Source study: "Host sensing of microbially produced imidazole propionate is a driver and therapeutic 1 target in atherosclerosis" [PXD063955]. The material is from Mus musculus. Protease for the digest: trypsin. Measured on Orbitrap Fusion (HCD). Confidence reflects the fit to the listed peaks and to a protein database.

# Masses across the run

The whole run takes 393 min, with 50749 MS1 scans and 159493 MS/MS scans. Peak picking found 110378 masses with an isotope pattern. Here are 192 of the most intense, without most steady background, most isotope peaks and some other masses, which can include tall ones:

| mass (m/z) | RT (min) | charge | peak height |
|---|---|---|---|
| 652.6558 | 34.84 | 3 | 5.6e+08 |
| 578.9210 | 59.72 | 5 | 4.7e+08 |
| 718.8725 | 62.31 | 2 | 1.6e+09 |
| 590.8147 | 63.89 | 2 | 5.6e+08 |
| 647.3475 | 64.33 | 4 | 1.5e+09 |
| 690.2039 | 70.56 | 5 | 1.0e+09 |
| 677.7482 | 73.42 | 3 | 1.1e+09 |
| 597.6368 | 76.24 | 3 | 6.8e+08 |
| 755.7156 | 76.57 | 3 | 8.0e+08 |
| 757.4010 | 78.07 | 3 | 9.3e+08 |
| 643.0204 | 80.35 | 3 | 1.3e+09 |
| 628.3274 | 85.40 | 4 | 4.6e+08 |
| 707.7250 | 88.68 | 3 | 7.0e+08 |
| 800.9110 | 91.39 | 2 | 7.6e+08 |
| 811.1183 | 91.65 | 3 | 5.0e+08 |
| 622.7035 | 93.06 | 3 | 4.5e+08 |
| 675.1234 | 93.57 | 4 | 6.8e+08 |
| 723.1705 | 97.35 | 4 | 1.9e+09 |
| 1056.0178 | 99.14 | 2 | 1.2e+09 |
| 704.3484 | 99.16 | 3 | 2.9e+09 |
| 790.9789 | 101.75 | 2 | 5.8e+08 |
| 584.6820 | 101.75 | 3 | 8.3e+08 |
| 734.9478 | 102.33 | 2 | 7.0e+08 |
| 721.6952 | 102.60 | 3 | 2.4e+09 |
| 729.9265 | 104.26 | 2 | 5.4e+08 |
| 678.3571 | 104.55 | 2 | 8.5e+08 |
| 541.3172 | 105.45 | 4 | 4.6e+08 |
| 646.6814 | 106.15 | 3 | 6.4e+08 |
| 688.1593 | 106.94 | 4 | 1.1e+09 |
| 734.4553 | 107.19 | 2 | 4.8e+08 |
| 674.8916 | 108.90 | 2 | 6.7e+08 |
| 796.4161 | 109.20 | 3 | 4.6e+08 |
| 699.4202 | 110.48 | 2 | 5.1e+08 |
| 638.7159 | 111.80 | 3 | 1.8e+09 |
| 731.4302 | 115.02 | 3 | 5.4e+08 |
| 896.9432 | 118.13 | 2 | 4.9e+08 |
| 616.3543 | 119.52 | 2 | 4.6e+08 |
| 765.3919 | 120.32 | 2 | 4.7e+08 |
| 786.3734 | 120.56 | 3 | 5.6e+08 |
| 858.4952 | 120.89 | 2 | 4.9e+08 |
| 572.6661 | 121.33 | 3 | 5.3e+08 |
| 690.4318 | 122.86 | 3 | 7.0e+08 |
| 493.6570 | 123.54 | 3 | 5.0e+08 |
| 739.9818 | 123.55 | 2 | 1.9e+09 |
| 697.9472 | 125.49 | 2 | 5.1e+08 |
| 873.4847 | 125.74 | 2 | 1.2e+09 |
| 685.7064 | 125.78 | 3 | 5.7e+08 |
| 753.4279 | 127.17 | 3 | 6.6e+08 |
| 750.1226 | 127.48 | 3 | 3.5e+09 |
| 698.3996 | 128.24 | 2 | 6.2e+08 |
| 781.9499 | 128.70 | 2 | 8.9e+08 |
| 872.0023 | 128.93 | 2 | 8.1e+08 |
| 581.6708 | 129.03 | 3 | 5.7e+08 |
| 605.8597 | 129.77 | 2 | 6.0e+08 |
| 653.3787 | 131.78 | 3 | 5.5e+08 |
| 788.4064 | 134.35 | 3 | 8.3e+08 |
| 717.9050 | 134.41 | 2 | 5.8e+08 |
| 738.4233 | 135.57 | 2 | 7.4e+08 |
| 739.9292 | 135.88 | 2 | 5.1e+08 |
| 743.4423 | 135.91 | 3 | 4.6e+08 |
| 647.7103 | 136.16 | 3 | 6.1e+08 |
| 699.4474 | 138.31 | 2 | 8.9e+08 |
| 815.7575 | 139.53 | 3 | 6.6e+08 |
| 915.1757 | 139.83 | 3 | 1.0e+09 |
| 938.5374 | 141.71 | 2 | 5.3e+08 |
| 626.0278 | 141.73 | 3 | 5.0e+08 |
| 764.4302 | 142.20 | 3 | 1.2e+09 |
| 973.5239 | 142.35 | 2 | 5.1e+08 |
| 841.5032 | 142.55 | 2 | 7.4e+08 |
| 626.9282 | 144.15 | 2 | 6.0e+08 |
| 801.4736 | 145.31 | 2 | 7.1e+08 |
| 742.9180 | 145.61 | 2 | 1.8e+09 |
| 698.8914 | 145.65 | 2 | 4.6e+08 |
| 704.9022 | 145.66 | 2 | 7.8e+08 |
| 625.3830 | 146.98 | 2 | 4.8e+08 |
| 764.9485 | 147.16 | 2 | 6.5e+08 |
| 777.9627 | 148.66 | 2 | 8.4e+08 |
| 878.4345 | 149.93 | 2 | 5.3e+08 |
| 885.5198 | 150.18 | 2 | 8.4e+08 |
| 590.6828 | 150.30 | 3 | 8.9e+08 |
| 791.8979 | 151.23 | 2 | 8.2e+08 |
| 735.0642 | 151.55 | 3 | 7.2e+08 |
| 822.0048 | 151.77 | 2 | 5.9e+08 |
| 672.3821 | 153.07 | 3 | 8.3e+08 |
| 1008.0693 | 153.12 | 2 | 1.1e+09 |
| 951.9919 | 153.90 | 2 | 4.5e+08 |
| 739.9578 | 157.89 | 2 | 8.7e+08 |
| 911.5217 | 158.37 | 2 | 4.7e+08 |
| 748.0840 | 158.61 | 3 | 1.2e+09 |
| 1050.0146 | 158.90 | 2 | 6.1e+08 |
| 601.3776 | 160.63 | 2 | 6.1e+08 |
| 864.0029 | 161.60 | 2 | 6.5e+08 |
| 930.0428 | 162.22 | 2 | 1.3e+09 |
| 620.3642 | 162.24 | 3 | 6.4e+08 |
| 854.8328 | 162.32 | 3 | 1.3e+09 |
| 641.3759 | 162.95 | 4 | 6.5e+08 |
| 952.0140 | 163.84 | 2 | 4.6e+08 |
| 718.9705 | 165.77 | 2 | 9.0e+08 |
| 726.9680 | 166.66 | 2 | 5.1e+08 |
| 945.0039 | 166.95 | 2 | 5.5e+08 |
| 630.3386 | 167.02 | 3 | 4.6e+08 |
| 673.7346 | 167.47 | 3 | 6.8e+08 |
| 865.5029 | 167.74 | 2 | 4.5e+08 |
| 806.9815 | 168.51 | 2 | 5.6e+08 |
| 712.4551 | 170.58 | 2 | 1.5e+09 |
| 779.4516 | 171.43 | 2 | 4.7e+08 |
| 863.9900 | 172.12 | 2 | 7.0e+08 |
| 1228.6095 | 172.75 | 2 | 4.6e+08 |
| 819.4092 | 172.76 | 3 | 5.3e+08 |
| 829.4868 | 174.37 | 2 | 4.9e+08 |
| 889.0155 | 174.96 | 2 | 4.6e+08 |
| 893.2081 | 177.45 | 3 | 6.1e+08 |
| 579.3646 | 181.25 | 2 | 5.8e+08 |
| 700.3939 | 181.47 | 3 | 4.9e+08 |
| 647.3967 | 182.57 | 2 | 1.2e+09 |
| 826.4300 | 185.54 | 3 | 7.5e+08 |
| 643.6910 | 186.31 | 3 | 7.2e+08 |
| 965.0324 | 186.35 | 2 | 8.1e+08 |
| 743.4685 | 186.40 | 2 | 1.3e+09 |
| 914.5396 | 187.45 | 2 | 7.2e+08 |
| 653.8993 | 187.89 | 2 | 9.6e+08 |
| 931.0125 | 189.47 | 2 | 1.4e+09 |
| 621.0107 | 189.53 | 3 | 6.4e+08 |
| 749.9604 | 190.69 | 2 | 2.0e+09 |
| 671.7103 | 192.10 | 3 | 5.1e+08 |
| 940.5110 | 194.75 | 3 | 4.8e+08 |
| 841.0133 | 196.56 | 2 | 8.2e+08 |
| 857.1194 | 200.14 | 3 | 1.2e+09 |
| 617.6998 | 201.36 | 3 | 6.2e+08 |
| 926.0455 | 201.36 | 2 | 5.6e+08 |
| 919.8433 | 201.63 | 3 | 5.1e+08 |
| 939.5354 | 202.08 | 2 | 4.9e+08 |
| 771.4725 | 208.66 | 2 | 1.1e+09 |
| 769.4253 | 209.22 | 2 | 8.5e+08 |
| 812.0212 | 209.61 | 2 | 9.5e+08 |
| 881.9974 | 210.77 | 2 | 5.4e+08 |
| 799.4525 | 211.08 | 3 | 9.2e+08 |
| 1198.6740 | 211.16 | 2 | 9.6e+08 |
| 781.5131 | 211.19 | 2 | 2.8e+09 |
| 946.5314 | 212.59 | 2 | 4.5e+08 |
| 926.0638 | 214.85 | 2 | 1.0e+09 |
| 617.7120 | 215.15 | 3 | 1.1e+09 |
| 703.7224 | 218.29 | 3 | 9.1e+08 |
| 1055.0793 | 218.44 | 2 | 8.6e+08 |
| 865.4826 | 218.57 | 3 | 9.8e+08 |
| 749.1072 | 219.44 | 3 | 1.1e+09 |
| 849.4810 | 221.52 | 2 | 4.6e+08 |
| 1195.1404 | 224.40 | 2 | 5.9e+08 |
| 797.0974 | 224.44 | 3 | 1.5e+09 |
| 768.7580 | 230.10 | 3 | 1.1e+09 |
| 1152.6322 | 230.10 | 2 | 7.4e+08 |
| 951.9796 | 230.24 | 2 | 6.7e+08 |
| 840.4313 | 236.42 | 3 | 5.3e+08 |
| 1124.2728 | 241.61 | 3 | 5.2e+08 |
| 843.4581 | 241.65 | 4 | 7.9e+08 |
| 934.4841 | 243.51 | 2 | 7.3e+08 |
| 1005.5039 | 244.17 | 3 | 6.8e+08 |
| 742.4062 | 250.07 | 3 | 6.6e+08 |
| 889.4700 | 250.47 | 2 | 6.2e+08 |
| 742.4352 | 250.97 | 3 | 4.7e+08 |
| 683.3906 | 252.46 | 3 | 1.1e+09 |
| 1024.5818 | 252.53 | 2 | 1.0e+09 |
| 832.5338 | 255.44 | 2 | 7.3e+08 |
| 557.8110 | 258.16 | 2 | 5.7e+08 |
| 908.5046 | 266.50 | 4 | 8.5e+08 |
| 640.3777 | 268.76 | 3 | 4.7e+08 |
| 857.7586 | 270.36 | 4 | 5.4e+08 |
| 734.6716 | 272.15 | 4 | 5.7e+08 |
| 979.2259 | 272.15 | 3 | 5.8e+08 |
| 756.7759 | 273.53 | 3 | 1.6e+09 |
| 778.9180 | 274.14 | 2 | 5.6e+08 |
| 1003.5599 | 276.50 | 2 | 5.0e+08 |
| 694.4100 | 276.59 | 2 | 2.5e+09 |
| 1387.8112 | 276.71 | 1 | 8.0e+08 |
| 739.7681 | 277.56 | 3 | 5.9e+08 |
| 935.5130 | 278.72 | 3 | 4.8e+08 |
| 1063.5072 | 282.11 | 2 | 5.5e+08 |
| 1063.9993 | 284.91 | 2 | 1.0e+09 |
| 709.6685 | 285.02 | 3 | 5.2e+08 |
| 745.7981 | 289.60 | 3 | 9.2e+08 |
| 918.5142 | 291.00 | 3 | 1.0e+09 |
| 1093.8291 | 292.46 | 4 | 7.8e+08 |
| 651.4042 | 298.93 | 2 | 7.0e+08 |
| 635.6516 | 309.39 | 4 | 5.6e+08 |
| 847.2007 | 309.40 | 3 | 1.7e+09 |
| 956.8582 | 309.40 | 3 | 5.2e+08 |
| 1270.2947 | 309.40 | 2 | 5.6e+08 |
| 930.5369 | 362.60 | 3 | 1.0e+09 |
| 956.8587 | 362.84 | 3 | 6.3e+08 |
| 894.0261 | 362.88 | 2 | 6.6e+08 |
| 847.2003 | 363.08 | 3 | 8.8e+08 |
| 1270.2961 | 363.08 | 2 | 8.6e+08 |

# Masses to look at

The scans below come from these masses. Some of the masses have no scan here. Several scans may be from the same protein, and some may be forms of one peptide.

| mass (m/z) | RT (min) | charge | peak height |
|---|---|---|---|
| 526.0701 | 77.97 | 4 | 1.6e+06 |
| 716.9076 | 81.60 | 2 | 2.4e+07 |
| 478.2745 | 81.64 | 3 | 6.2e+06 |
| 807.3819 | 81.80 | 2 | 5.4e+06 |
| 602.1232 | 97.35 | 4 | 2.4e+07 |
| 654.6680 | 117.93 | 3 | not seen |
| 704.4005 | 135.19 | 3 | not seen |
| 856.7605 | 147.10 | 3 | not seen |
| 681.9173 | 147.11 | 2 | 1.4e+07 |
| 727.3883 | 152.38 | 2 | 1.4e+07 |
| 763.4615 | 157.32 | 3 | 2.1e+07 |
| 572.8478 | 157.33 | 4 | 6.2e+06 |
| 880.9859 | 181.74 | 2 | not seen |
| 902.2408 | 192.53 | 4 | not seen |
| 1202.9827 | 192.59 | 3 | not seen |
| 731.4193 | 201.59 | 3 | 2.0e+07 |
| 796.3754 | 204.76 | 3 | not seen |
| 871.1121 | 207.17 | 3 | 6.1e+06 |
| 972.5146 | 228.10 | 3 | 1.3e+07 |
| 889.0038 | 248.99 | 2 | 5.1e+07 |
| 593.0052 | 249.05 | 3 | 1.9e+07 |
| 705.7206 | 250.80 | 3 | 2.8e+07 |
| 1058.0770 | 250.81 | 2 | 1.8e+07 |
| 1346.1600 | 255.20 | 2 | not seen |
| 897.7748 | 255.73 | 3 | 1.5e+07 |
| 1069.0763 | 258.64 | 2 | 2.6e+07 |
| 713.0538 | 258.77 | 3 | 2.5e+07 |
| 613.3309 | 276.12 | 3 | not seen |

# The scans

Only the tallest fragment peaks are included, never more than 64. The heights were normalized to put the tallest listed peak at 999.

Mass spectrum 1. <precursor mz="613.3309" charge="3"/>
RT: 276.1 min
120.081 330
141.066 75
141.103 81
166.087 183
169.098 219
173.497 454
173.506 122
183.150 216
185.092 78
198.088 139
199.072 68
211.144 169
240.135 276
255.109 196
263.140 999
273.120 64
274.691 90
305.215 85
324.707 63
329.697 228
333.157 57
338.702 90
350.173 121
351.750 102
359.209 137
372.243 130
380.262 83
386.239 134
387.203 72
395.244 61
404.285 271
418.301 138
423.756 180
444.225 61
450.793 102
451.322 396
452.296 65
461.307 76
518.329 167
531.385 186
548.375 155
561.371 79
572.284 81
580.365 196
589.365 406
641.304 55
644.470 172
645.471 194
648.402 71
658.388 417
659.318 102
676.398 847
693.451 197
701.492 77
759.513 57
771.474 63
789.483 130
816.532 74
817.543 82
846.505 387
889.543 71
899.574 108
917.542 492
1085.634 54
Assignments: 166.09 = y1 +F; 263.14 = y2 +P; 350.17 = y3 +S; 404.29 = b1 +(+304.21)-V; 461.31 = b2 +G; 518.33 = b3 +G; 589.37 = b4 +A; 676.40 = b5 +S; 789.48 = b6 +L; 846.51 = b7 +G; 917.54 = b8 +A; 1085.63 = b10 +PA; 658.39 = b5-H2O; 771.47 = b6-H2O; 561.37 = a4; 648.40 = a5; 889.54 = a8; 141.10 = internal AP-CO; 169.10 = internal AP; 185.09 = internal SP; 240.14 = internal APA; 255.11 = internal GQS-H2O; 273.12 = internal GQS; 333.16 = internal FGQ; 387.20 = internal PAAF; 444.23 = internal PAAFG; 572.28 = internal PAAFGQ; 120.08 = imm. F; 305.22 = cleaved tag
Likeliest peptide: (+304.21)-VGGASLGAPAAFGQSPF (confidence 0.99)
Source protein: Far upstream element (FUSE) binding protein 3 (Fubp3, Q3TIX6)

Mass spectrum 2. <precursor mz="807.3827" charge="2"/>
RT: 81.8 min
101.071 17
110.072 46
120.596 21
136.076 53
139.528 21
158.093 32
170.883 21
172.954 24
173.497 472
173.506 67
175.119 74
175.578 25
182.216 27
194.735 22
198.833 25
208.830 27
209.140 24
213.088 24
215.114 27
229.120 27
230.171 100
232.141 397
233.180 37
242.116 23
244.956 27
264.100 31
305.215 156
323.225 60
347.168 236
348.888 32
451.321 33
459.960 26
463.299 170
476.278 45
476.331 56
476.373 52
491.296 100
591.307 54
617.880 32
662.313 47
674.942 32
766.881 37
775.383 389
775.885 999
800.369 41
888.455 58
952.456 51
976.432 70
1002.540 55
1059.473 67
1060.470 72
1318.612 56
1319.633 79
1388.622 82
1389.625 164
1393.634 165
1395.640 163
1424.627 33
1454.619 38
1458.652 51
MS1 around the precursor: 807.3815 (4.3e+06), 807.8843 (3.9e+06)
Assignments: 175.12 = y1 +R; 232.14 = y2 +G; 347.17 = y3 +D; 662.31 = y6 +LSD; 976.43 = y10; 491.30 = b1 +(+304.21)-W; 952.46 = b6; 158.09 = y1-NH3; 215.11 = y2-NH3; 1059.47 = y11-CH4SO; 888.46 = b6-CH4SO; 463.30 = a1; 775.38 = prec-CH4SO(2+); 305.22 = cleaved tag; 1060.47 = y11-CH4SO M+1
Likeliest peptide: (+304.21)-WM(+15.99)GGAELSDDGR (confidence 0.99)
Source protein: Prolyl endopeptidase (Prep, Q9QUR6)

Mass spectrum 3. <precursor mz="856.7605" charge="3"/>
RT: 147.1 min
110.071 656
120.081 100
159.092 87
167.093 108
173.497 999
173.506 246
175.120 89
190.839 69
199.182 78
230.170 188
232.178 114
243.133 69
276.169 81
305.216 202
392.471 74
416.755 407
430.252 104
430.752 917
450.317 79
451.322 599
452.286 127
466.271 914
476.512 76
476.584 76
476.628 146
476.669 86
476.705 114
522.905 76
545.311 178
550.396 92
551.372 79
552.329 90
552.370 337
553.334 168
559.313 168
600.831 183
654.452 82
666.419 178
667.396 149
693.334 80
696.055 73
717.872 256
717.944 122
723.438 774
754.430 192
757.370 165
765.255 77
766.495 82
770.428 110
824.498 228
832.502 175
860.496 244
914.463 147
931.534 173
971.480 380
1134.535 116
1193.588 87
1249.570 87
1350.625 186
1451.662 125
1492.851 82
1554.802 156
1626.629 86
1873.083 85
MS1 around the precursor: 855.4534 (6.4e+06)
Assignments: 451.32 = y1 +K(+304.21); 552.37 = y2 +T; 667.40 = y3 +D; 754.43 = y4 +S; 914.46 = y5 +C(+57.02); 971.48 = y6 +G; 1134.54 = y7 +Y; 1249.57 = y8 +D; 1350.63 = y9 +T; 1451.66 = y10 +T; 452.29 = b1 +(+304.21)-F; 553.33 = b2 +T; 666.42 = b3 +I; 723.44 = b4 +G; 860.50 = b5 +H; 430.75 = b5(2+); 931.53 = b6 +A; 466.27 = b6(2+); 559.31 = b7(2+) +W; 717.87 = b10(2+) +TTD; 600.83 = b8-H2O(2+); 832.50 = a5; 110.07 = imm. H; 120.08 = imm. F; 159.09 = imm. W; 305.22 = cleaved tag
Likeliest peptide: (+304.21)-FTIGHAWTTDYGC(+57.02)SDTK(+304.21) (confidence 0.99)
Source protein: Prolyl endopeptidase (Prep, Q9QUR6)

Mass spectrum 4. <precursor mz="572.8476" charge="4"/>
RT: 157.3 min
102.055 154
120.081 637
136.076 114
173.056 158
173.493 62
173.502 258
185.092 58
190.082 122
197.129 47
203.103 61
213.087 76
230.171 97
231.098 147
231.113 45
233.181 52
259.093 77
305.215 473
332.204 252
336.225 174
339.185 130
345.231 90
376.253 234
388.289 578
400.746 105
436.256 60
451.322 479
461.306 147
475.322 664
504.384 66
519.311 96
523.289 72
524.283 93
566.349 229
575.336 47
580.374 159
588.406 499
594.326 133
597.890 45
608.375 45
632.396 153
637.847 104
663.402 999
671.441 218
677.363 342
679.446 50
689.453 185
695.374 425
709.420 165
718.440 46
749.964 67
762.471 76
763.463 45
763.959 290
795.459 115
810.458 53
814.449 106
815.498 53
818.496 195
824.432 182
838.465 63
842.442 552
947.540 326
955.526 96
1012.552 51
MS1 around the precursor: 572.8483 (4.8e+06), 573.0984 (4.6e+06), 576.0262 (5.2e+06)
Assignments: 451.32 = y1 +K(+304.21); 566.35 = y2 +D; 663.40 = y3 +P; 332.20 = y3(2+); 762.47 = y4 +V; 597.89 = y5(2+) +K(+304.21); 376.25 = b1 +(+304.21)-A; 475.32 = b2 +V; 588.41 = b3 +I; 689.45 = b4 +T; 818.50 = b5 +E; 947.54 = b6 +E; 763.96 = b8(2+) +FK(+304.21); 671.44 = b4-H2O; 763.46 = prec(3+); 185.09 = internal PD-CO; 197.13 = internal VP; 203.10 = internal TE-CO; 213.09 = internal PD; 231.10 = internal TE; 259.09 = internal EE; 679.45 = internal FK(+304.21)V; 709.42 = internal EFK(+304.21); 838.47 = internal EEFK(+304.21); 102.06 = imm. E; 120.08 = imm. F; 305.22 = cleaved tag
Likeliest peptide: (+304.21)-AVITEEFK(+304.21)VPDK(+304.21) (confidence 0.99)
Source protein: Far upstream element (FUSE) binding protein 3 (Fubp3, Q3TIX6)

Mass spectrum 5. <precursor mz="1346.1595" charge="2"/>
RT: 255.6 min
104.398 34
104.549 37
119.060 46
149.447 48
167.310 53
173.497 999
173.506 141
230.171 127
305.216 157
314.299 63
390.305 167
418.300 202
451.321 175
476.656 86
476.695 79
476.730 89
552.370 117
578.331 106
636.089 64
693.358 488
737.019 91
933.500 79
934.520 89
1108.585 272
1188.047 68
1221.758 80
Assignments: 451.32 = y1 +K(+304.21); 552.37 = y2 +T; 1108.59 = y7; 418.30 = b1 +(+304.21)-I; 578.33 = b2 +C(+57.02); 693.36 = b3 +D; 390.31 = a1; 305.22 = cleaved tag
Likeliest peptide: (+304.21)-IC(+57.02)DPYSWLEDPDSEQTK(+304.21) (confidence 0.90)
Source protein: Prolyl endopeptidase (Prep, Q9QUR6)

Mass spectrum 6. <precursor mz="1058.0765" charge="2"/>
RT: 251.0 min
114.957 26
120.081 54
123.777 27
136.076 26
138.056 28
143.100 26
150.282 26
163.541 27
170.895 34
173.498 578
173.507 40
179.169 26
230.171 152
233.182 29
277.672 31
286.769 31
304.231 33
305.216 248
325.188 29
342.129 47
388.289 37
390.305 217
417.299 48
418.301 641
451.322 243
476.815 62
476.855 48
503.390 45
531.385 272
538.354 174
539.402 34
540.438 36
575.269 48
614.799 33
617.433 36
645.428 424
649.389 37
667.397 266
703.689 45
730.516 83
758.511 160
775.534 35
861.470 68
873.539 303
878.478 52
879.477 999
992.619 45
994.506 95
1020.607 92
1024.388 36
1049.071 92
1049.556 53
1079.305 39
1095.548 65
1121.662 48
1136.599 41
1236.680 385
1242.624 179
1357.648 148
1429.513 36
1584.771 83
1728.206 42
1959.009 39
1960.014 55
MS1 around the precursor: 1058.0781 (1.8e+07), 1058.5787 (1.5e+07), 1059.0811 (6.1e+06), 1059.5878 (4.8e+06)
Assignments: 451.32 = y1 +K(+304.21); 538.35 = y2 +S; 667.40 = y3 +E; 879.48 = y5 +PD; 994.51 = y6 +D; 1095.55 = y7 +T; 1242.62 = y8 +F; 1357.65 = y9 +D; 1584.77 = y11 +NI; 418.30 = b1 +(+304.21)-L; 531.39 = b2 +I; 645.43 = b3 +N; 758.51 = b4 +I; 873.54 = b5 +D; 1020.61 = b6 +F; 1121.66 = b7 +T; 1236.68 = b8 +D; 649.39 = y3-H2O; 861.47 = y5-H2O; 390.31 = a1; 503.39 = a2; 617.43 = a3; 730.52 = a4; 992.62 = a6; 1049.07 = prec-H2O(2+); 342.13 = internal PDE; 120.08 = imm. F; 305.22 = cleaved tag
Likeliest peptide: (+304.21)-LINIDFTDPDESK(+304.21) (confidence 0.99)
Source protein: Prolyl endopeptidase (Prep, Q9QUR6)

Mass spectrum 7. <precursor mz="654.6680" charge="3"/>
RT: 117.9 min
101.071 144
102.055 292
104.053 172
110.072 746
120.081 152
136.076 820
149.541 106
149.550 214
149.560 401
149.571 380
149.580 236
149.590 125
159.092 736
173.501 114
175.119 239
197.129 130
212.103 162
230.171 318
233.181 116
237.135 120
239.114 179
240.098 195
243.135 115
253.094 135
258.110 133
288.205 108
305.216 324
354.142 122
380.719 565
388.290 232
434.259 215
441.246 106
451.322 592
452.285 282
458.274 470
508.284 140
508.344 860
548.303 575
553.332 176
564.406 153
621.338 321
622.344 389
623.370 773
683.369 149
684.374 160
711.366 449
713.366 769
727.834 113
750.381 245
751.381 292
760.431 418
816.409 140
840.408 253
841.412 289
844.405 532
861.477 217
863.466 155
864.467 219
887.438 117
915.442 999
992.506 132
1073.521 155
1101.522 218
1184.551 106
Assignments: 451.32 = y1 +K(+304.21); 508.34 = y2 +G; 623.37 = y3 +D; 760.43 = y4 +H; 380.72 = y4(2+); 861.48 = y5 +T; 452.29 = b1 +(+304.21)-F; 553.33 = b2 +T; 713.37 = b3 +C(+57.02); 844.41 = b4 +M; 915.44 = b5 +A; 1101.52 = b6 +W; 727.83 = b9(2+) +THD; 1184.55 = b7-H2O; 816.41 = a4; 1073.52 = a6; 239.11 = internal TH; 253.09 = internal HD; 354.14 = internal THD; 104.05 = imm. M; 110.07 = imm. H; 120.08 = imm. F; 159.09 = imm. W; 305.22 = cleaved tag
Likeliest peptide: (+304.21)-FTC(+57.02)MAWTHDGK(+304.21) (confidence 0.99)
Source protein: Prolyl endopeptidase (Prep, Q9QUR6)

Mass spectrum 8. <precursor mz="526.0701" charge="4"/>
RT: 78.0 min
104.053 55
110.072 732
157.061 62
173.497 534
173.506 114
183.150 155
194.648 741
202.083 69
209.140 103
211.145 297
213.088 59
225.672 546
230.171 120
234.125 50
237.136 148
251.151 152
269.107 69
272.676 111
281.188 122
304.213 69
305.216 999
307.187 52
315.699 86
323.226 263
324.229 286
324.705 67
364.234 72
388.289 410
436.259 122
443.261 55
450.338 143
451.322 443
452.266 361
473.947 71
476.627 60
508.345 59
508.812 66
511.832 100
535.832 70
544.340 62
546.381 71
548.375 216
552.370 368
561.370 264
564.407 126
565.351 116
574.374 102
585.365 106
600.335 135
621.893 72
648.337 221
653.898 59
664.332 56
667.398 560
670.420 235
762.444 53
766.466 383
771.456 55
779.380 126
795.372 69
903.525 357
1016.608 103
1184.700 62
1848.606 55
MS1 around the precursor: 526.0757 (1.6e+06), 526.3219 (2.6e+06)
Assignments: 451.32 = y1 +K(+304.21); 552.37 = y2 +T; 667.40 = y3 +D; 766.47 = y4 +V; 903.53 = y5 +H; 452.27 = y5(2+); 1016.61 = y6 +I; 508.81 = y6(2+); 565.35 = y7(2+) +L; 621.89 = y8(2+) +L; 670.42 = y9(2+) +P; 561.37 = b2 +K(+304.21)Q; 281.19 = b2(2+); 324.71 = b3(2+) +S; 762.44 = b4 +N; 443.26 = y5-H2O(2+); 544.34 = b2-NH3; 272.68 = b2-NH3(2+); 315.70 = b3-H2O(2+); 324.23 = internal PLL; 364.23 = internal LIH; 574.37 = internal PLLIH; 110.07 = imm. H; 305.22 = cleaved tag
Likeliest peptide: K(+304.21)QSNPLLIHVDTK(+304.21) (confidence 0.85) or (+304.21)-KQSNPLLIHVDTK(+304.21) (confidence 0.15)
The peaks do not settle the modification site.
Source protein: Prolyl endopeptidase (Prep, Q9QUR6)

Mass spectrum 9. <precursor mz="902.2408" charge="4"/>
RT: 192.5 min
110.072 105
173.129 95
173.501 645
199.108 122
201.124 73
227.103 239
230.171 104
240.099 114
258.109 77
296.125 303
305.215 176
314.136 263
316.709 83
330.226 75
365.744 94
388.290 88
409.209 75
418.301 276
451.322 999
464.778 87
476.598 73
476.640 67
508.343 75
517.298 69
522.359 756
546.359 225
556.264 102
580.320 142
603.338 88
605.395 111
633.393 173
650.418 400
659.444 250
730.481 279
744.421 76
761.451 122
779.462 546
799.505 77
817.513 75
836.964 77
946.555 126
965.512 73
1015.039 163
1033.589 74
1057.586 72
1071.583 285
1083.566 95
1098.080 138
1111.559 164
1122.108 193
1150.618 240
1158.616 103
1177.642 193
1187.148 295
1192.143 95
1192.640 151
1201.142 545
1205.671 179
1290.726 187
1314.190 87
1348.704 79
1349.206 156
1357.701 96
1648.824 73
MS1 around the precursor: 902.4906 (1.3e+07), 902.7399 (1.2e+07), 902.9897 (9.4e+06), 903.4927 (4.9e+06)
Assignments: 451.32 = y1 +K(+304.21); 522.36 = y2 +A; 650.42 = y3 +Q; 779.46 = y4 +E; 1205.67 = y8; 603.34 = y8(2+); 1158.62 = y18(2+); 418.30 = b1 +(+304.21)-I; 546.36 = b2 +Q; 659.44 = b3 +I; 730.48 = b4 +A; 817.51 = b5 +S; 946.56 = b6 +E; 1033.59 = b7 +S; 1177.64 = b9 +SG; 1290.73 = b10 +I; 836.96 = b13(2+) +PER; 965.51 = b15(2+) +PC(+57.02); 1015.04 = b16(2+) +V; 1071.58 = b17(2+) +L; 1122.11 = b18(2+) +T; 1150.62 = b19(2+) +G; 1201.14 = b20(2+) +T; 1314.19 = b22(2+) +PE; 1357.70 = b23(2+) +S; 633.39 = y3-NH3; 761.45 = y4-H2O; 799.51 = b5-H2O; 1192.14 = b20-H2O(2+); 1192.64 = b20-NH3(2+); 1348.70 = b23-H2O(2+); 1349.21 = b23-NH3(2+); 173.13 = internal SI-CO; 199.11 = internal TP; 201.12 = internal SI; 227.10 = internal PE; 240.10 = internal EQ-H2O; 258.11 = internal EQ; 296.13 = internal PES-H2O; 314.14 = internal PES; 556.26 = internal PESIE; 305.22 = cleaved tag
Likeliest peptide: (+304.21)-IQIASESSGIPERPC(+57.02)VLTGTPESIEQAK(+304.21) (confidence 0.99)
Source protein: Far upstream element (FUSE) binding protein 3 (Fubp3, Q3TIX6)

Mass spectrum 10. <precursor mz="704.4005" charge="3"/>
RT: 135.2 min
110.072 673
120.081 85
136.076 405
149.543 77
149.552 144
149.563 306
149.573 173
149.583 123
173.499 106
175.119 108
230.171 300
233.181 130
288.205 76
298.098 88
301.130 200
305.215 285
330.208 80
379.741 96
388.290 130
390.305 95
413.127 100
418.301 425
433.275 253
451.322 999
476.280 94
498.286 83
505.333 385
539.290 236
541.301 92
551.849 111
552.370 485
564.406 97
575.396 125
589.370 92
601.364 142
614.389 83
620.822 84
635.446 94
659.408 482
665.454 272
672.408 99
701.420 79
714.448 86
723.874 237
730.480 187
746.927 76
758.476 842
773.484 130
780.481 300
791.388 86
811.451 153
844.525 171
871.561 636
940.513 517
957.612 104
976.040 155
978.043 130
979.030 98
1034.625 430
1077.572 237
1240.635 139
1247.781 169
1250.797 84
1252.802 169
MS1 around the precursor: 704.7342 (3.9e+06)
Assignments: 451.32 = y1 +K(+304.21); 552.37 = y2 +T; 665.45 = y3 +L; 780.48 = y4 +D; 940.51 = y5 +C(+57.02); 1077.57 = y6 +H; 539.29 = y6(2+); 1240.64 = y7 +Y; 620.82 = y7(2+); 418.30 = b1 +(+304.21)-L; 505.33 = b2 +S; 659.41 = b4 +PG; 758.48 = b5 +V; 871.56 = b6 +I; 1034.63 = b7 +Y; 723.87 = b10(2+) +HC(+57.02)D; 390.31 = a1; 730.48 = a5; 298.10 = internal HC(+57.02); 301.13 = internal YH; 413.13 = internal HC(+57.02)D; 110.07 = imm. H; 136.08 = imm. Y; 305.22 = cleaved tag
Likeliest peptide: (+304.21)-LSPGVIYHC(+57.02)DLTK(+304.21) (confidence 0.99)
Source protein: Prolyl endopeptidase (Prep, Q9QUR6)

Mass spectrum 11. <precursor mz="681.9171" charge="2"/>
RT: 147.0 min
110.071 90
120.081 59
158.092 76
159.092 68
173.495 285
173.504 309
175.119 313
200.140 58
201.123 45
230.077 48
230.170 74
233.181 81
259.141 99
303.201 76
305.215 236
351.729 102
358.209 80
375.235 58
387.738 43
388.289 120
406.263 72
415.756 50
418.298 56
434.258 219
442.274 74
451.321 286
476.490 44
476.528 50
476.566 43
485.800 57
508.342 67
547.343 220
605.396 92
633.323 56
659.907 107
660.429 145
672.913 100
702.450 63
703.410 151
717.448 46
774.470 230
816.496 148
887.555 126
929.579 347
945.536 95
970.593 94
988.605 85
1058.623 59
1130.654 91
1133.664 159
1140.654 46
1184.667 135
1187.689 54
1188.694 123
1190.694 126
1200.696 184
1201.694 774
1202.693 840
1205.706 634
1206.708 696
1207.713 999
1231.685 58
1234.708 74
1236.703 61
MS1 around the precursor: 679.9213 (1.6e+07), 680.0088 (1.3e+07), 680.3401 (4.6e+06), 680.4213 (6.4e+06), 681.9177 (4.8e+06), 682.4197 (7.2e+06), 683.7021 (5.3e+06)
Assignments: 175.12 = y1 +R; 375.24 = y3 +VT; 703.41 = y7; 816.50 = y8 +L; 929.58 = y9 +I; 434.26 = b1 +(+304.21)-E; 547.34 = b2 +I; 660.43 = b3 +L; 717.45 = b4 +G; 774.47 = b5 +G; 887.56 = b6 +L; 988.61 = b7 +T; 158.09 = y1-NH3; 259.14 = y2-NH3; 358.21 = y3-NH3; 970.59 = b7-H2O; 406.26 = a1; 672.91 = prec-H2O(2+); 305.22 = cleaved tag
Likeliest peptide: (+304.21)-EILGGLTVTR (confidence 0.99)
Source protein: Far upstream element (FUSE) binding protein 3 (Fubp3, Q3TIX6)

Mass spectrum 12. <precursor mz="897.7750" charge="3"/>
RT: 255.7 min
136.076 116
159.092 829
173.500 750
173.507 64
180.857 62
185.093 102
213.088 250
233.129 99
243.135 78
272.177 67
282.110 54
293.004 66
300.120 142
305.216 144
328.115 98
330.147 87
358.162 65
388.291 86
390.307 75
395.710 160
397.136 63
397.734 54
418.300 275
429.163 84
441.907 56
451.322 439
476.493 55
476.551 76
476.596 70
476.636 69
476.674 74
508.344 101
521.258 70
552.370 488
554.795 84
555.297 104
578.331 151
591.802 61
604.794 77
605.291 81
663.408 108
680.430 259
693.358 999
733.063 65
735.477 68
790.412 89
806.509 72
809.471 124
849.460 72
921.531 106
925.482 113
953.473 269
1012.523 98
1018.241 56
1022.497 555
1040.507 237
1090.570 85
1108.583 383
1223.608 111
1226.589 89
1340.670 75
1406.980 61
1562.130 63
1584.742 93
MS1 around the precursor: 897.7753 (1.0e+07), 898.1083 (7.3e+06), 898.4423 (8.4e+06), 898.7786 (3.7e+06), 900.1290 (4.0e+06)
The same neutral mass as scan 5, in a different charge state and at about the same time. Shared peaks include scan 5's b1, b2, b3, y1, y2 and y7.
Assignments: 451.32 = y1 +K(+304.21); 552.37 = y2 +T; 680.43 = y3 +Q; 809.47 = y4 +E; 1108.58 = y7 +PDS; 554.80 = y7(2+); 1223.61 = y8 +D; 418.30 = b1 +(+304.21)-I; 578.33 = b2 +C(+57.02); 693.36 = b3 +D; 790.41 = b4 +P; 953.47 = b5 +Y; 1040.51 = b6 +S; 1226.59 = b7 +W; 663.41 = y3-NH3; 1090.57 = y7-H2O; 1022.50 = b6-H2O; 390.31 = a1; 925.48 = a5; 185.09 = internal DP-CO; 213.09 = internal DP; 243.14 = internal LE; 282.11 = internal PDS-H2O; 300.12 = internal PDS; 328.12 = internal DPD; 358.16 = internal LED; 429.16 = internal PDSE; 136.08 = imm. Y; 159.09 = imm. W; 305.22 = cleaved tag; 555.30 = y7(2+) M+1
Likeliest peptide: (+304.21)-IC(+57.02)DPYSWLEDPDSEQTK(+304.21) (confidence 0.99)
Source protein: Prolyl endopeptidase (Prep, Q9QUR6)

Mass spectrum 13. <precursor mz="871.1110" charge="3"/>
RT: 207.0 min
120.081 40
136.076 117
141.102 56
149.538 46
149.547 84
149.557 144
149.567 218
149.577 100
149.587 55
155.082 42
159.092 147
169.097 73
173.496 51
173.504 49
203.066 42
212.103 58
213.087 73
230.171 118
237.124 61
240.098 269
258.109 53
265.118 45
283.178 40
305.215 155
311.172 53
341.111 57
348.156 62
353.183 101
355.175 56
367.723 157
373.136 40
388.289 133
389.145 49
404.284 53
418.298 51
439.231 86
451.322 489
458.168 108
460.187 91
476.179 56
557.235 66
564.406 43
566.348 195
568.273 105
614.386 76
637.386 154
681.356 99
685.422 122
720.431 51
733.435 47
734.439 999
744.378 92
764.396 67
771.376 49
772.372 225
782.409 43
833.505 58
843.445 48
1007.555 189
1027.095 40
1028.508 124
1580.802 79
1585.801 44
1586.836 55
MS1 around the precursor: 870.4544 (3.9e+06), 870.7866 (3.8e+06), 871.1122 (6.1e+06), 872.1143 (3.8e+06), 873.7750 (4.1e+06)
Assignments: 451.32 = y1 +K(+304.21); 566.35 = y2 +D; 637.39 = y3 +A; 734.44 = y4 +P; 367.72 = y4(2+); 833.51 = y5 +V; 203.07 = b2 +SD; 389.15 = b3 +W; 476.18 = b4 +S; 458.17 = b4-H2O; 557.24 = b5-H2O; 212.10 = internal PGG; 311.17 = internal PGGV; 439.23 = internal PGGVQ; 568.27 = internal PGGVQE; 136.08 = imm. Y; 159.09 = imm. W; 305.22 = cleaved tag
Likeliest peptide: SDWSVGTPGGVQEITYTVPADK(+304.21) (confidence 0.90)
Source protein: Far upstream element (FUSE) binding protein 3 (Fubp3, Q3TIX6)

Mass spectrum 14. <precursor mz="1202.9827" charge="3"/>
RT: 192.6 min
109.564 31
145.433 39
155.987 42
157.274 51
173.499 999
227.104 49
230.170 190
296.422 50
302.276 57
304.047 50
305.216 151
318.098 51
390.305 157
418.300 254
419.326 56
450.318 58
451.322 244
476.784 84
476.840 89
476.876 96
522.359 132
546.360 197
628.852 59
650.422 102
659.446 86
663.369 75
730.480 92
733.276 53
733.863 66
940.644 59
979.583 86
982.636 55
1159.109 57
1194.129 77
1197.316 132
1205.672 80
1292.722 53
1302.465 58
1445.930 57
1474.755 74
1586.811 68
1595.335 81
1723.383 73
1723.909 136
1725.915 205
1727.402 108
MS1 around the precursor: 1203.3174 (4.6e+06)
Assignments: 451.32 = y1 +K(+304.21); 522.36 = y2 +A; 650.42 = y3 +Q; 979.58 = y6 +SIE; 1205.67 = y8 +PE; 418.30 = b1 +(+304.21)-I; 546.36 = b2 +Q; 659.45 = b3 +I; 730.48 = b4 +A; 390.31 = a1; 305.22 = cleaved tag
Likeliest peptide: (+304.21)-IQIASESSGIPERPC(+57.02)VLTGTPESIEQAK(+304.21) isolated at M+1 (confidence 0.35) or another sequence or form (confidence 0.65)
Source protein: Far upstream element (FUSE) binding protein 3 (Fubp3, Q3TIX6), if the peptide is right

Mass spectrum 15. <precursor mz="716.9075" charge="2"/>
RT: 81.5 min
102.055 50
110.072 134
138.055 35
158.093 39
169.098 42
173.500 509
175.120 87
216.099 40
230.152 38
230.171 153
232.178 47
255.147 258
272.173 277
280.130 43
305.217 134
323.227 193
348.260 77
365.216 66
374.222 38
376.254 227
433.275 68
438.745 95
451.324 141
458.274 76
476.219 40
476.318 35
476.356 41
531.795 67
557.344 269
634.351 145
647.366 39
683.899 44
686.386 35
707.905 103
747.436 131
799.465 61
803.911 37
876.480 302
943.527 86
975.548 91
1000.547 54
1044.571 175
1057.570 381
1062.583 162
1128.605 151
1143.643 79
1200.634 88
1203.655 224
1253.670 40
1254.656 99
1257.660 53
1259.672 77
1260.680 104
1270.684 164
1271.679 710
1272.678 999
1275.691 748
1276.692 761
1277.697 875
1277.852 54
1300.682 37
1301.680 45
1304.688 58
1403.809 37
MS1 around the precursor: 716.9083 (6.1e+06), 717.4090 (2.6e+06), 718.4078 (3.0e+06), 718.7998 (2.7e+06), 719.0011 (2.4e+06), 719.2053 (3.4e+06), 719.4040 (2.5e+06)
Assignments: 175.12 = y1 +R; 272.17 = y2 +P; 458.27 = y4 +SV; 557.34 = y5 +V; 686.39 = y6 +E; 799.47 = y7 +I; 943.53 = y9 +GS; 1000.55 = y10 +G; 1057.57 = y11 +G; 376.25 = b1 +(+304.21)-A; 433.28 = b2 +G; 634.35 = b5 +GGS; 747.44 = b6 +I; 876.48 = b7 +E; 975.55 = b8 +V; 1062.58 = b9 +S; 158.09 = y1-NH3; 255.15 = y2-NH3; 1044.57 = b9-H2O; 1143.64 = b10-H2O; 348.26 = a1; 707.91 = prec-H2O(2+); 102.06 = imm. E; 305.22 = cleaved tag
Likeliest peptide: (+304.21)-AGGGSIEVSVPR (confidence 0.99)
Source protein: Far upstream element (FUSE) binding protein 3 (Fubp3, Q3TIX6)

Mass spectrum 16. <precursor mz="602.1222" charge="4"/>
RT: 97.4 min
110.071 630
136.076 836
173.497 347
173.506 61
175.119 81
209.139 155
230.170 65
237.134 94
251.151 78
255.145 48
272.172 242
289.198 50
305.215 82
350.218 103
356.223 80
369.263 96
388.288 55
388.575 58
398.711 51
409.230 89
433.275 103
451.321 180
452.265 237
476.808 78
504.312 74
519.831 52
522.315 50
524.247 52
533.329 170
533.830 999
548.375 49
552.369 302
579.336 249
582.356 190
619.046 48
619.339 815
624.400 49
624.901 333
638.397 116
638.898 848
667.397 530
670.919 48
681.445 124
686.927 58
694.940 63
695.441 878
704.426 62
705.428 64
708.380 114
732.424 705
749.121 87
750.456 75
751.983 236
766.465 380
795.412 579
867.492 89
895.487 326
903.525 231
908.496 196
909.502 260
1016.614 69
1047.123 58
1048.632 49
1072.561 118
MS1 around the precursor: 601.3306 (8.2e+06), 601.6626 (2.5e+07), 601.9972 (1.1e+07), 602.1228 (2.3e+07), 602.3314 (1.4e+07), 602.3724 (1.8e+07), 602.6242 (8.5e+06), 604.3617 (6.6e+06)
Relative to scan 8, this peptide measures about 304.21 Da heavier. Recurring here: that scan's y1, y2, y3, y4, y5, y5(2+) and y6. Moved by the same mass, divided by the ion's charge: that scan's b3(2+) to 476.81.
Assignments: 451.32 = y1 +K(+304.21); 552.37 = y2 +T; 667.40 = y3 +D; 766.47 = y4 +V; 903.53 = y5 +H; 452.27 = y5(2+); 1016.61 = y6 +I; 369.26 = b1(2+) +(+304.21)-K(+304.21); 476.81 = b3(2+) +QS; 533.83 = b4(2+) +N; 582.36 = b5(2+) +P; 638.90 = b6(2+) +L; 695.44 = b7(2+) +L; 751.98 = b8(2+) +I; 686.93 = b7-NH3(2+); 209.14 = internal HV-CO; 237.13 = internal HV; 251.15 = internal IH; 350.22 = internal IHV; 110.07 = imm. H; 305.22 = cleaved tag
Likeliest peptide: (+304.21)-K(+304.21)QSNPLLIHVDTK(+304.21) (confidence 0.99)
Source protein: Prolyl endopeptidase (Prep, Q9QUR6)
Apparently also in the isolation window: (+304.21)-QADLYISEGLHPR (3+), giving 175.12 = y1; 272.17 = y2; 409.23 = y3; 504.31 = b2; 522.32 = y4; 579.34 = y5; 619.34 = b3; 708.38 = y6; 732.42 = b4; 795.41 = y7; 895.49 = b5; 908.50 = y8

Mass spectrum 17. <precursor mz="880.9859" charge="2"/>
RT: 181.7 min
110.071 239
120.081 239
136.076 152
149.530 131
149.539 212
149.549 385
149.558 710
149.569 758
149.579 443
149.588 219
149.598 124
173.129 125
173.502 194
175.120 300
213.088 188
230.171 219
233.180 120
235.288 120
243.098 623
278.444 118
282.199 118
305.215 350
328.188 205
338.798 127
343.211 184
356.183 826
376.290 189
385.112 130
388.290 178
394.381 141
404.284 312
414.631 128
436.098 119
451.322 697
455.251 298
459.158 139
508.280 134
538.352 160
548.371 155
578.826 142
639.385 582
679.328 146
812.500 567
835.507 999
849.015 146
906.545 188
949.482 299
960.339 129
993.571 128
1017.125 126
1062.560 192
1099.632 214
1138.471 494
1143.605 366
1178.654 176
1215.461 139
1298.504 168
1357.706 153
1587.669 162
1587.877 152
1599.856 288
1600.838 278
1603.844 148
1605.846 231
Assignments: 451.32 = y1 +K(+304.21); 639.39 = y3 +GM; 835.51 = y5 +PV; 906.55 = y6 +A; 993.57 = y7 +S; 1178.65 = y9 +GQ; 243.10 = b2 +(+42.01)-AE; 356.18 = b3 +L; 455.25 = b4 +V; 328.19 = a3; 305.22 = cleaved tag
Likeliest peptide: (+42.01)-AELVQGQSAPVGMK(+304.21) (confidence 0.90)
Source protein: Far upstream element (FUSE) binding protein 3 (Fubp3, Q3TIX6)

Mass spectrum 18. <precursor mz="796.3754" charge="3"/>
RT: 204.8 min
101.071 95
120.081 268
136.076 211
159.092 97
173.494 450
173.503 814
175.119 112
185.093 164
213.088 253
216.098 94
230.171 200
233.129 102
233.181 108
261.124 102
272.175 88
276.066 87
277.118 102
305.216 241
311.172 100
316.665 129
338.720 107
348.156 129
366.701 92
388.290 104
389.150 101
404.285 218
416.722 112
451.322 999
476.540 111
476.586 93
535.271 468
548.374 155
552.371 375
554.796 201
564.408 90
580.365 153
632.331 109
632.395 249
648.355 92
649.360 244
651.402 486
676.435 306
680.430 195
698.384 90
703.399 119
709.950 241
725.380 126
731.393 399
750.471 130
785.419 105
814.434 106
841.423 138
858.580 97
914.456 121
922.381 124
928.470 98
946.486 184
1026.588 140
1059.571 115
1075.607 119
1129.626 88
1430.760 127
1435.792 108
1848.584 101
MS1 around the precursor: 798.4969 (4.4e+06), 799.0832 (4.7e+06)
Relative to scan 12, this peptide measures about 304.20 Da lighter. The peaks in common include scan 12's y1, y2, y3 and y7(2+). Moved by the same mass: that scan's b3 to 389.15, b7 to 922.38.
Assignments: 451.32 = y1 +K(+304.21); 552.37 = y2 +T; 680.43 = y3 +Q; 554.80 = y7(2+); 389.15 = b3 +IC(+57.02)D; 922.38 = b7; 101.07 = imm. Q; 136.08 = imm. Y; 159.09 = imm. W; 305.22 = cleaved tag
Likeliest peptide: IC(+57.02)DPYSWLEDPDSEQTK(+304.21) (confidence 0.90)
Source protein: Prolyl endopeptidase (Prep, Q9QUR6)

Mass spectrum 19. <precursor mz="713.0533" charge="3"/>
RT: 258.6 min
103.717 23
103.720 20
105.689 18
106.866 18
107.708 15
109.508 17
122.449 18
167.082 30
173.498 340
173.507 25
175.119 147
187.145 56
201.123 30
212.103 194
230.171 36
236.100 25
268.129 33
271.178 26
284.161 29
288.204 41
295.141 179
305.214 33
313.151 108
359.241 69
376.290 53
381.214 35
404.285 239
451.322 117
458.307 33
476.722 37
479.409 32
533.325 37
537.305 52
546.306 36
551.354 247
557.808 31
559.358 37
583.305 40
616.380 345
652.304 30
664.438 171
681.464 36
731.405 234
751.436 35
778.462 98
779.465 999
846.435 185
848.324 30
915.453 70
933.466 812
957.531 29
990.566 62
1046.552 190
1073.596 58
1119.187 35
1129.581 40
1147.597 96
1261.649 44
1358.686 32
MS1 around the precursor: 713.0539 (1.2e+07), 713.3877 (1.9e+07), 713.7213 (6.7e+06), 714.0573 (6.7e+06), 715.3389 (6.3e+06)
Assignments: 175.12 = y1 +R; 288.20 = y2 +L; 359.24 = y3 +A; 458.31 = y4 +V; 559.36 = y5 +T; 616.38 = y6 +G; 731.41 = y7 +D; 846.44 = y8 +D; 933.47 = y9 +S; 1046.55 = y10 +L; 1147.60 = y11 +T; 1261.65 = y12 +N; 1358.69 = y13 +P; 404.29 = b1 +(+304.21)-V; 551.35 = b2 +F; 664.44 = b3 +L; 779.47 = b4 +D; 990.57 = b6 +PN; 271.18 = y2-NH3; 915.45 = y9-H2O; 1129.58 = y11-H2O; 1073.60 = b7-H2O; 376.29 = a1; 201.12 = internal LS; 212.10 = internal PN; 295.14 = internal PNT-H2O; 313.15 = internal PNT; 305.21 = cleaved tag
Likeliest peptide: (+304.21)-VFLDPNTLSDDGTVALR (confidence 0.99)
Source protein: Prolyl endopeptidase (Prep, Q9QUR6)

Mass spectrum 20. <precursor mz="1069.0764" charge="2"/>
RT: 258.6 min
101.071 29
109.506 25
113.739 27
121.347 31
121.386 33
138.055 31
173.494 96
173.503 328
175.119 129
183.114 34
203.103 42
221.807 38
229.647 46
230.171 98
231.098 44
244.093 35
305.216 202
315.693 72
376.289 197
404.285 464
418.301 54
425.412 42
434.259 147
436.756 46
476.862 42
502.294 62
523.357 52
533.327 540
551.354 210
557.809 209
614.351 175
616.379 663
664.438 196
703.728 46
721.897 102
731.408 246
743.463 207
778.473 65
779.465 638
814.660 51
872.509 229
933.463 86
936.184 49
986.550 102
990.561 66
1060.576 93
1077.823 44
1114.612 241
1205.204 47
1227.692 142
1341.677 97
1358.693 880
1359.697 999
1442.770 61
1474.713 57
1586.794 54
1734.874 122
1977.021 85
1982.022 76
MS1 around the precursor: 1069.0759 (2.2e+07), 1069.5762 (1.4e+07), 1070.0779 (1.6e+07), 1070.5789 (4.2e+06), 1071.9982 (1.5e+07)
Same neutral mass as scan 19, in a different charge state and at about the same time. Recurring here: scan 19's b3, b4, b6, y1, y6, y7, y9 and y13.
Assignments: 175.12 = y1 +R; 616.38 = y6; 731.41 = y7 +D; 933.46 = y9 +SD; 1358.69 = y13; 1586.79 = y15 +LD; 404.29 = b1 +(+304.21)-V; 551.35 = b2 +F; 664.44 = b3 +L; 779.47 = b4 +D; 990.56 = b6 +PN; 1341.68 = y13-NH3; 376.29 = a1; 523.36 = a2; 1060.58 = prec-NH3(2+); 305.22 = cleaved tag; 1359.70 = y13 M+1
Likeliest peptide: (+304.21)-VFLDPNTLSDDGTVALR (confidence 0.99)
Source protein: Prolyl endopeptidase (Prep, Q9QUR6)

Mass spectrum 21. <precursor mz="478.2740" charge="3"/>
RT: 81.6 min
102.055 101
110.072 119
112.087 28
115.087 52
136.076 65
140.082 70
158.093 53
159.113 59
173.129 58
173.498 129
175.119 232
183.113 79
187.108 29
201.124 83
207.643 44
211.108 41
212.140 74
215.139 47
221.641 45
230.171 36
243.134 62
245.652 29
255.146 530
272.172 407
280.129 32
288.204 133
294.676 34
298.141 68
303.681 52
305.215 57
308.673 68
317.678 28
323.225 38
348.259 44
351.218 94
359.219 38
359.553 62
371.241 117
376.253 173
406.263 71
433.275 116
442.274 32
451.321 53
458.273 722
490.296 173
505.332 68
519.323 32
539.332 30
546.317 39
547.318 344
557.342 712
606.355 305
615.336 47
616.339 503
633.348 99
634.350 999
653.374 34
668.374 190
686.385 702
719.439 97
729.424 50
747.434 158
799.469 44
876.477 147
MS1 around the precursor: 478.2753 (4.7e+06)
Same neutral mass as scan 15, at another charge and at about the same time. Shared peaks include that scan's b6, b7, y1, y2, y4, y5, y6 and y7.
Assignments: 175.12 = y1 +R; 272.17 = y2 +P; 371.24 = y3 +V; 458.27 = y4 +S; 557.34 = y5 +V; 686.39 = y6 +E; 799.47 = y7 +I; 376.25 = b1 +(+304.21)-A; 433.28 = b2 +G; 490.30 = b3 +G; 547.32 = b4 +G; 634.35 = b5 +S; 747.43 = b6 +I; 876.48 = b7 +E; 158.09 = y1-NH3; 255.15 = y2-NH3; 539.33 = y5-H2O; 668.37 = y6-H2O; 616.34 = b5-H2O; 729.42 = b6-H2O; 348.26 = a1; 519.32 = a4; 606.36 = a5; 719.44 = a6; 159.11 = internal VS-CO; 173.13 = internal SI-CO; 183.11 = internal SI-H2O; 187.11 = internal VS; 201.12 = internal SI; 215.14 = internal IE-CO; 243.13 = internal IE; 102.06 = imm. E; 112.09 = imm. R-NH3; 305.22 = cleaved tag
Likeliest peptide: (+304.21)-AGGGSIEVSVPR (confidence 0.99)
Source protein: Far upstream element (FUSE) binding protein 3 (Fubp3, Q3TIX6)

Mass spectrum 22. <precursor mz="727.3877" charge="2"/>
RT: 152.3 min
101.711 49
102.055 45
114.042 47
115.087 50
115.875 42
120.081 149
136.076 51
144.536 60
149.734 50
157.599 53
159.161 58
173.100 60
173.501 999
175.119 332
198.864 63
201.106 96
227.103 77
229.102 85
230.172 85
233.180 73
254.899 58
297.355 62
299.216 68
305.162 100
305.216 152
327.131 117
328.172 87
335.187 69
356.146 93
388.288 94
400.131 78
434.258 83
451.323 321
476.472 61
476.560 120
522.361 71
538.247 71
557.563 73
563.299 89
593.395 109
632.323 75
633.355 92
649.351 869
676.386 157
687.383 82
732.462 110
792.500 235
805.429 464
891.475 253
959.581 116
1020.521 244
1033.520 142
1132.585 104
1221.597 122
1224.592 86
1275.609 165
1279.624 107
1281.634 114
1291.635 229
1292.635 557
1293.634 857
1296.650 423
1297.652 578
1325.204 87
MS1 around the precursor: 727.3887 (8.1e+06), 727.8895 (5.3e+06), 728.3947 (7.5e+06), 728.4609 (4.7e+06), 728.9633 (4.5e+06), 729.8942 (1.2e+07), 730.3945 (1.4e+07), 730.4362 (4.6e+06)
Assignments: 175.12 = y1 +R; 649.35 = y5; 891.48 = y7 +LE; 1020.52 = y8 +E; 434.26 = b1 +(+304.21)-E; 563.30 = b2 +E; 676.39 = b3 +L; 805.43 = b4 +E; 1033.52 = b6 +PM; 1132.59 = b7 +V; 305.16 = y2-NH3; 632.32 = y5-NH3; 328.17 = internal PMV; 102.06 = imm. E; 120.08 = imm. F; 305.22 = cleaved tag
Likeliest peptide: (+304.21)-EELEPMVFR (confidence 0.99)
Source protein: Prolyl endopeptidase (Prep, Q9QUR6)

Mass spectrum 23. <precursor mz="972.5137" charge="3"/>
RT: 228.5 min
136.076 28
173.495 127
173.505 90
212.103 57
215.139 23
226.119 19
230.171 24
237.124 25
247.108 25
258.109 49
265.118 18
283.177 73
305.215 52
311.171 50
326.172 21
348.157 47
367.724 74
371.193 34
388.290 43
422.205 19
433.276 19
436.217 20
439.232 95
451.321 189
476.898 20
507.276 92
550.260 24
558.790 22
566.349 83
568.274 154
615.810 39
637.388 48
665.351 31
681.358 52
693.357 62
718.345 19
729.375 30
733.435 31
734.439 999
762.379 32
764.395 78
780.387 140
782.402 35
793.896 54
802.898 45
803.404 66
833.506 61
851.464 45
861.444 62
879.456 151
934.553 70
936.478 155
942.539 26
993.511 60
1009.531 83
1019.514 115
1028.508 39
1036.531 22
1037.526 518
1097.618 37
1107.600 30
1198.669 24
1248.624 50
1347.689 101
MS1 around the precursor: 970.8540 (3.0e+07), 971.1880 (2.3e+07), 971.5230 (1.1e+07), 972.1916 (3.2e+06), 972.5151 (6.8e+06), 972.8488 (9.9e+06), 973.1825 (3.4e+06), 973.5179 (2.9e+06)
Relative to scan 13, this peptide measures about 304.21 Da heavier. Shared peaks include that scan's y1, y2, y3, y4, y4(2+) and y5. Shifted by that mass: scan 13's b2 to 507.28, b3 to 693.36, b4 to 780.39.
Assignments: 451.32 = y1 +K(+304.21); 566.35 = y2 +D; 637.39 = y3 +A; 734.44 = y4 +P; 367.72 = y4(2+); 833.51 = y5 +V; 934.55 = y6 +T; 1097.62 = y7 +Y; 1198.67 = y8 +T; 507.28 = b2 +(+304.21)-SD; 693.36 = b3 +W; 780.39 = b4 +S; 879.46 = b5 +V; 936.48 = b6 +G; 1037.53 = b7 +T; 1248.62 = b10 +PGG; 1347.69 = b11 +V; 762.38 = b4-H2O; 861.44 = b5-H2O; 1019.51 = b7-H2O; 851.46 = a5; 1009.53 = a7; 212.10 = internal PGG; 215.14 = internal IT; 237.12 = internal TY-CO; 247.11 = internal TY-H2O; 258.11 = internal QE; 265.12 = internal TY; 311.17 = internal PGGV; 371.19 = internal QEI; 439.23 = internal PGGVQ; 568.27 = internal PGGVQE; 136.08 = imm. Y; 305.22 = cleaved tag
Likeliest peptide: (+304.21)-SDWSVGTPGGVQEITYTVPADK(+304.21) (confidence 0.99)
Source protein: Far upstream element (FUSE) binding protein 3 (Fubp3, Q3TIX6)

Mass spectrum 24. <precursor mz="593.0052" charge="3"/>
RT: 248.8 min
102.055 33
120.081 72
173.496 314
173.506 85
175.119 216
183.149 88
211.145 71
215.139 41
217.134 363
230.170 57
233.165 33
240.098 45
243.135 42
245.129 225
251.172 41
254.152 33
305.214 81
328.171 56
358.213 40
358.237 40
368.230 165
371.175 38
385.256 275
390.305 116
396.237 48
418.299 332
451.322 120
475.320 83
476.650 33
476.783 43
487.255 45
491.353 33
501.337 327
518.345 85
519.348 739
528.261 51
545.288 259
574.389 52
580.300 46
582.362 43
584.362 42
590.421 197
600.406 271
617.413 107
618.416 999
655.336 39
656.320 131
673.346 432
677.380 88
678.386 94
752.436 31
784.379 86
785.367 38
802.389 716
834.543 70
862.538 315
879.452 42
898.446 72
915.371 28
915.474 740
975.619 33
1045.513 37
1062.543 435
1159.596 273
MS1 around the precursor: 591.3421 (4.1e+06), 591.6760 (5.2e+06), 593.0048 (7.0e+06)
Assignments: 175.12 = y1 +R; 385.26 = y3 +PI; 545.29 = y4 +C(+57.02); 673.35 = y5 +Q; 802.39 = y6 +E; 915.47 = y7 +L; 1062.54 = y8 +F; 1159.60 = y9 +P; 580.30 = y9(2+); 418.30 = b1 +(+304.21)-I; 519.35 = b2 +T; 618.42 = b3 +V; 862.54 = b5 +PF; 975.62 = b6 +L; 368.23 = y3-NH3; 528.26 = y4-NH3; 656.32 = y5-NH3; 784.38 = y6-H2O; 785.37 = y6-NH3; 898.45 = y7-NH3; 1045.51 = y8-NH3; 501.34 = b2-H2O; 600.41 = b3-H2O; 390.31 = a1; 491.35 = a2; 590.42 = a3; 834.54 = a5; 183.15 = internal PI-CO; 211.15 = internal PI; 215.14 = internal LE-CO; 217.13 = internal PF-CO; 243.14 = internal LE; 245.13 = internal PF; 358.21 = internal PFL; 371.18 = internal C(+57.02)PI; 487.26 = internal PFLE; 102.06 = imm. E; 120.08 = imm. F; 305.21 = cleaved tag
Likeliest peptide: (+304.21)-ITVPFLEQC(+57.02)PIR (confidence 0.99)
Source protein: Prolyl endopeptidase (Prep, Q9QUR6)

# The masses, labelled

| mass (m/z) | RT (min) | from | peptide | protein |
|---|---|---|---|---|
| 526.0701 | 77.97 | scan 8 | K(+304.21)QSNPLLIHVDTK(+304.21) (site uncertain) | Prep |
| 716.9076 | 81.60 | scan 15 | (+304.21)-AGGGSIEVSVPR | Fubp3 |
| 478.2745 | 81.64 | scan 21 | (+304.21)-AGGGSIEVSVPR | Fubp3 |
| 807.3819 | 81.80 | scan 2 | (+304.21)-WM(+15.99)GGAELSDDGR | Prep |
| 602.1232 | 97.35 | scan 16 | (+304.21)-K(+304.21)QSNPLLIHVDTK(+304.21) | Prep |
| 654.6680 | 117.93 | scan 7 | (+304.21)-FTC(+57.02)MAWTHDGK(+304.21) | Prep |
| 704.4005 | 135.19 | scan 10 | (+304.21)-LSPGVIYHC(+57.02)DLTK(+304.21) | Prep |
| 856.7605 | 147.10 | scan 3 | (+304.21)-FTIGHAWTTDYGC(+57.02)SDTK(+304.21) | Prep |
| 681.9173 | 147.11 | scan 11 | (+304.21)-EILGGLTVTR | Fubp3 |
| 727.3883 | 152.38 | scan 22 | (+304.21)-EELEPMVFR | Prep |
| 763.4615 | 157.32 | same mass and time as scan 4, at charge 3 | (+304.21)-AVITEEFK(+304.21)VPDK(+304.21) | Fubp3 |
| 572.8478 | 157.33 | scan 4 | (+304.21)-AVITEEFK(+304.21)VPDK(+304.21) | Fubp3 |
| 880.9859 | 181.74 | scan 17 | (+42.01)-AELVQGQSAPVGMK(+304.21) | Fubp3 |
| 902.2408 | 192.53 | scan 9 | (+304.21)-IQIASESSGIPERPC(+57.02)VLTGTPESIEQAK(+304.21) | Fubp3 |
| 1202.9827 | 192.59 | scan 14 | (+304.21)-IQIASESSGIPERPC(+57.02)VLTGTPESIEQAK(+304.21) isolated at M+1 (only a guess) | Fubp3, if the peptide is right |
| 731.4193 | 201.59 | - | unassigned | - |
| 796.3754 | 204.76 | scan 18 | IC(+57.02)DPYSWLEDPDSEQTK(+304.21) | Prep |
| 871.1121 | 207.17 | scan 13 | SDWSVGTPGGVQEITYTVPADK(+304.21) | Fubp3 |
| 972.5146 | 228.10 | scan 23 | (+304.21)-SDWSVGTPGGVQEITYTVPADK(+304.21) | Fubp3 |
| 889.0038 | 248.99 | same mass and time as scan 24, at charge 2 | (+304.21)-ITVPFLEQC(+57.02)PIR | Prep |
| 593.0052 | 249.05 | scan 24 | (+304.21)-ITVPFLEQC(+57.02)PIR | Prep |
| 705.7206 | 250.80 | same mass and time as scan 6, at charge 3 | (+304.21)-LINIDFTDPDESK(+304.21) | Prep |
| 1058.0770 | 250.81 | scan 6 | (+304.21)-LINIDFTDPDESK(+304.21) | Prep |
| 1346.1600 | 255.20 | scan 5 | (+304.21)-IC(+57.02)DPYSWLEDPDSEQTK(+304.21) | Prep |
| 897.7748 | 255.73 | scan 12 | (+304.21)-IC(+57.02)DPYSWLEDPDSEQTK(+304.21) | Prep |
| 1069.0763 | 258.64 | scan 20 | (+304.21)-VFLDPNTLSDDGTVALR | Prep |
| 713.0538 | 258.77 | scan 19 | (+304.21)-VFLDPNTLSDDGTVALR | Prep |
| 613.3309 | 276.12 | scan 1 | (+304.21)-VGGASLGAPAAFGQSPF | Fubp3 |

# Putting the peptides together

- Scans 1, 4, 9, 11, 13, 15, 17, 21 and 23: 7 peptides of Far upstream element (FUSE) binding protein 3 (Fubp3, Q3TIX6). These scans cover residues 2-15, 76-87, 111-138, 251-262, 328-337, 344-365 and 425-441 of its 575 residues. Scan 14 may belong here too.
- Scans 2, 3, 5, 6, 7, 8, 10, 12, 16, 18, 19, 20, 22 and 24: 10 peptides of Prolyl endopeptidase (Prep, Q9QUR6). These scans cover residues 24-40, 49-60, 112-128, 173-183, 234-245, 313-325, 402-423, 589-605 and 665-677 of its 710 residues.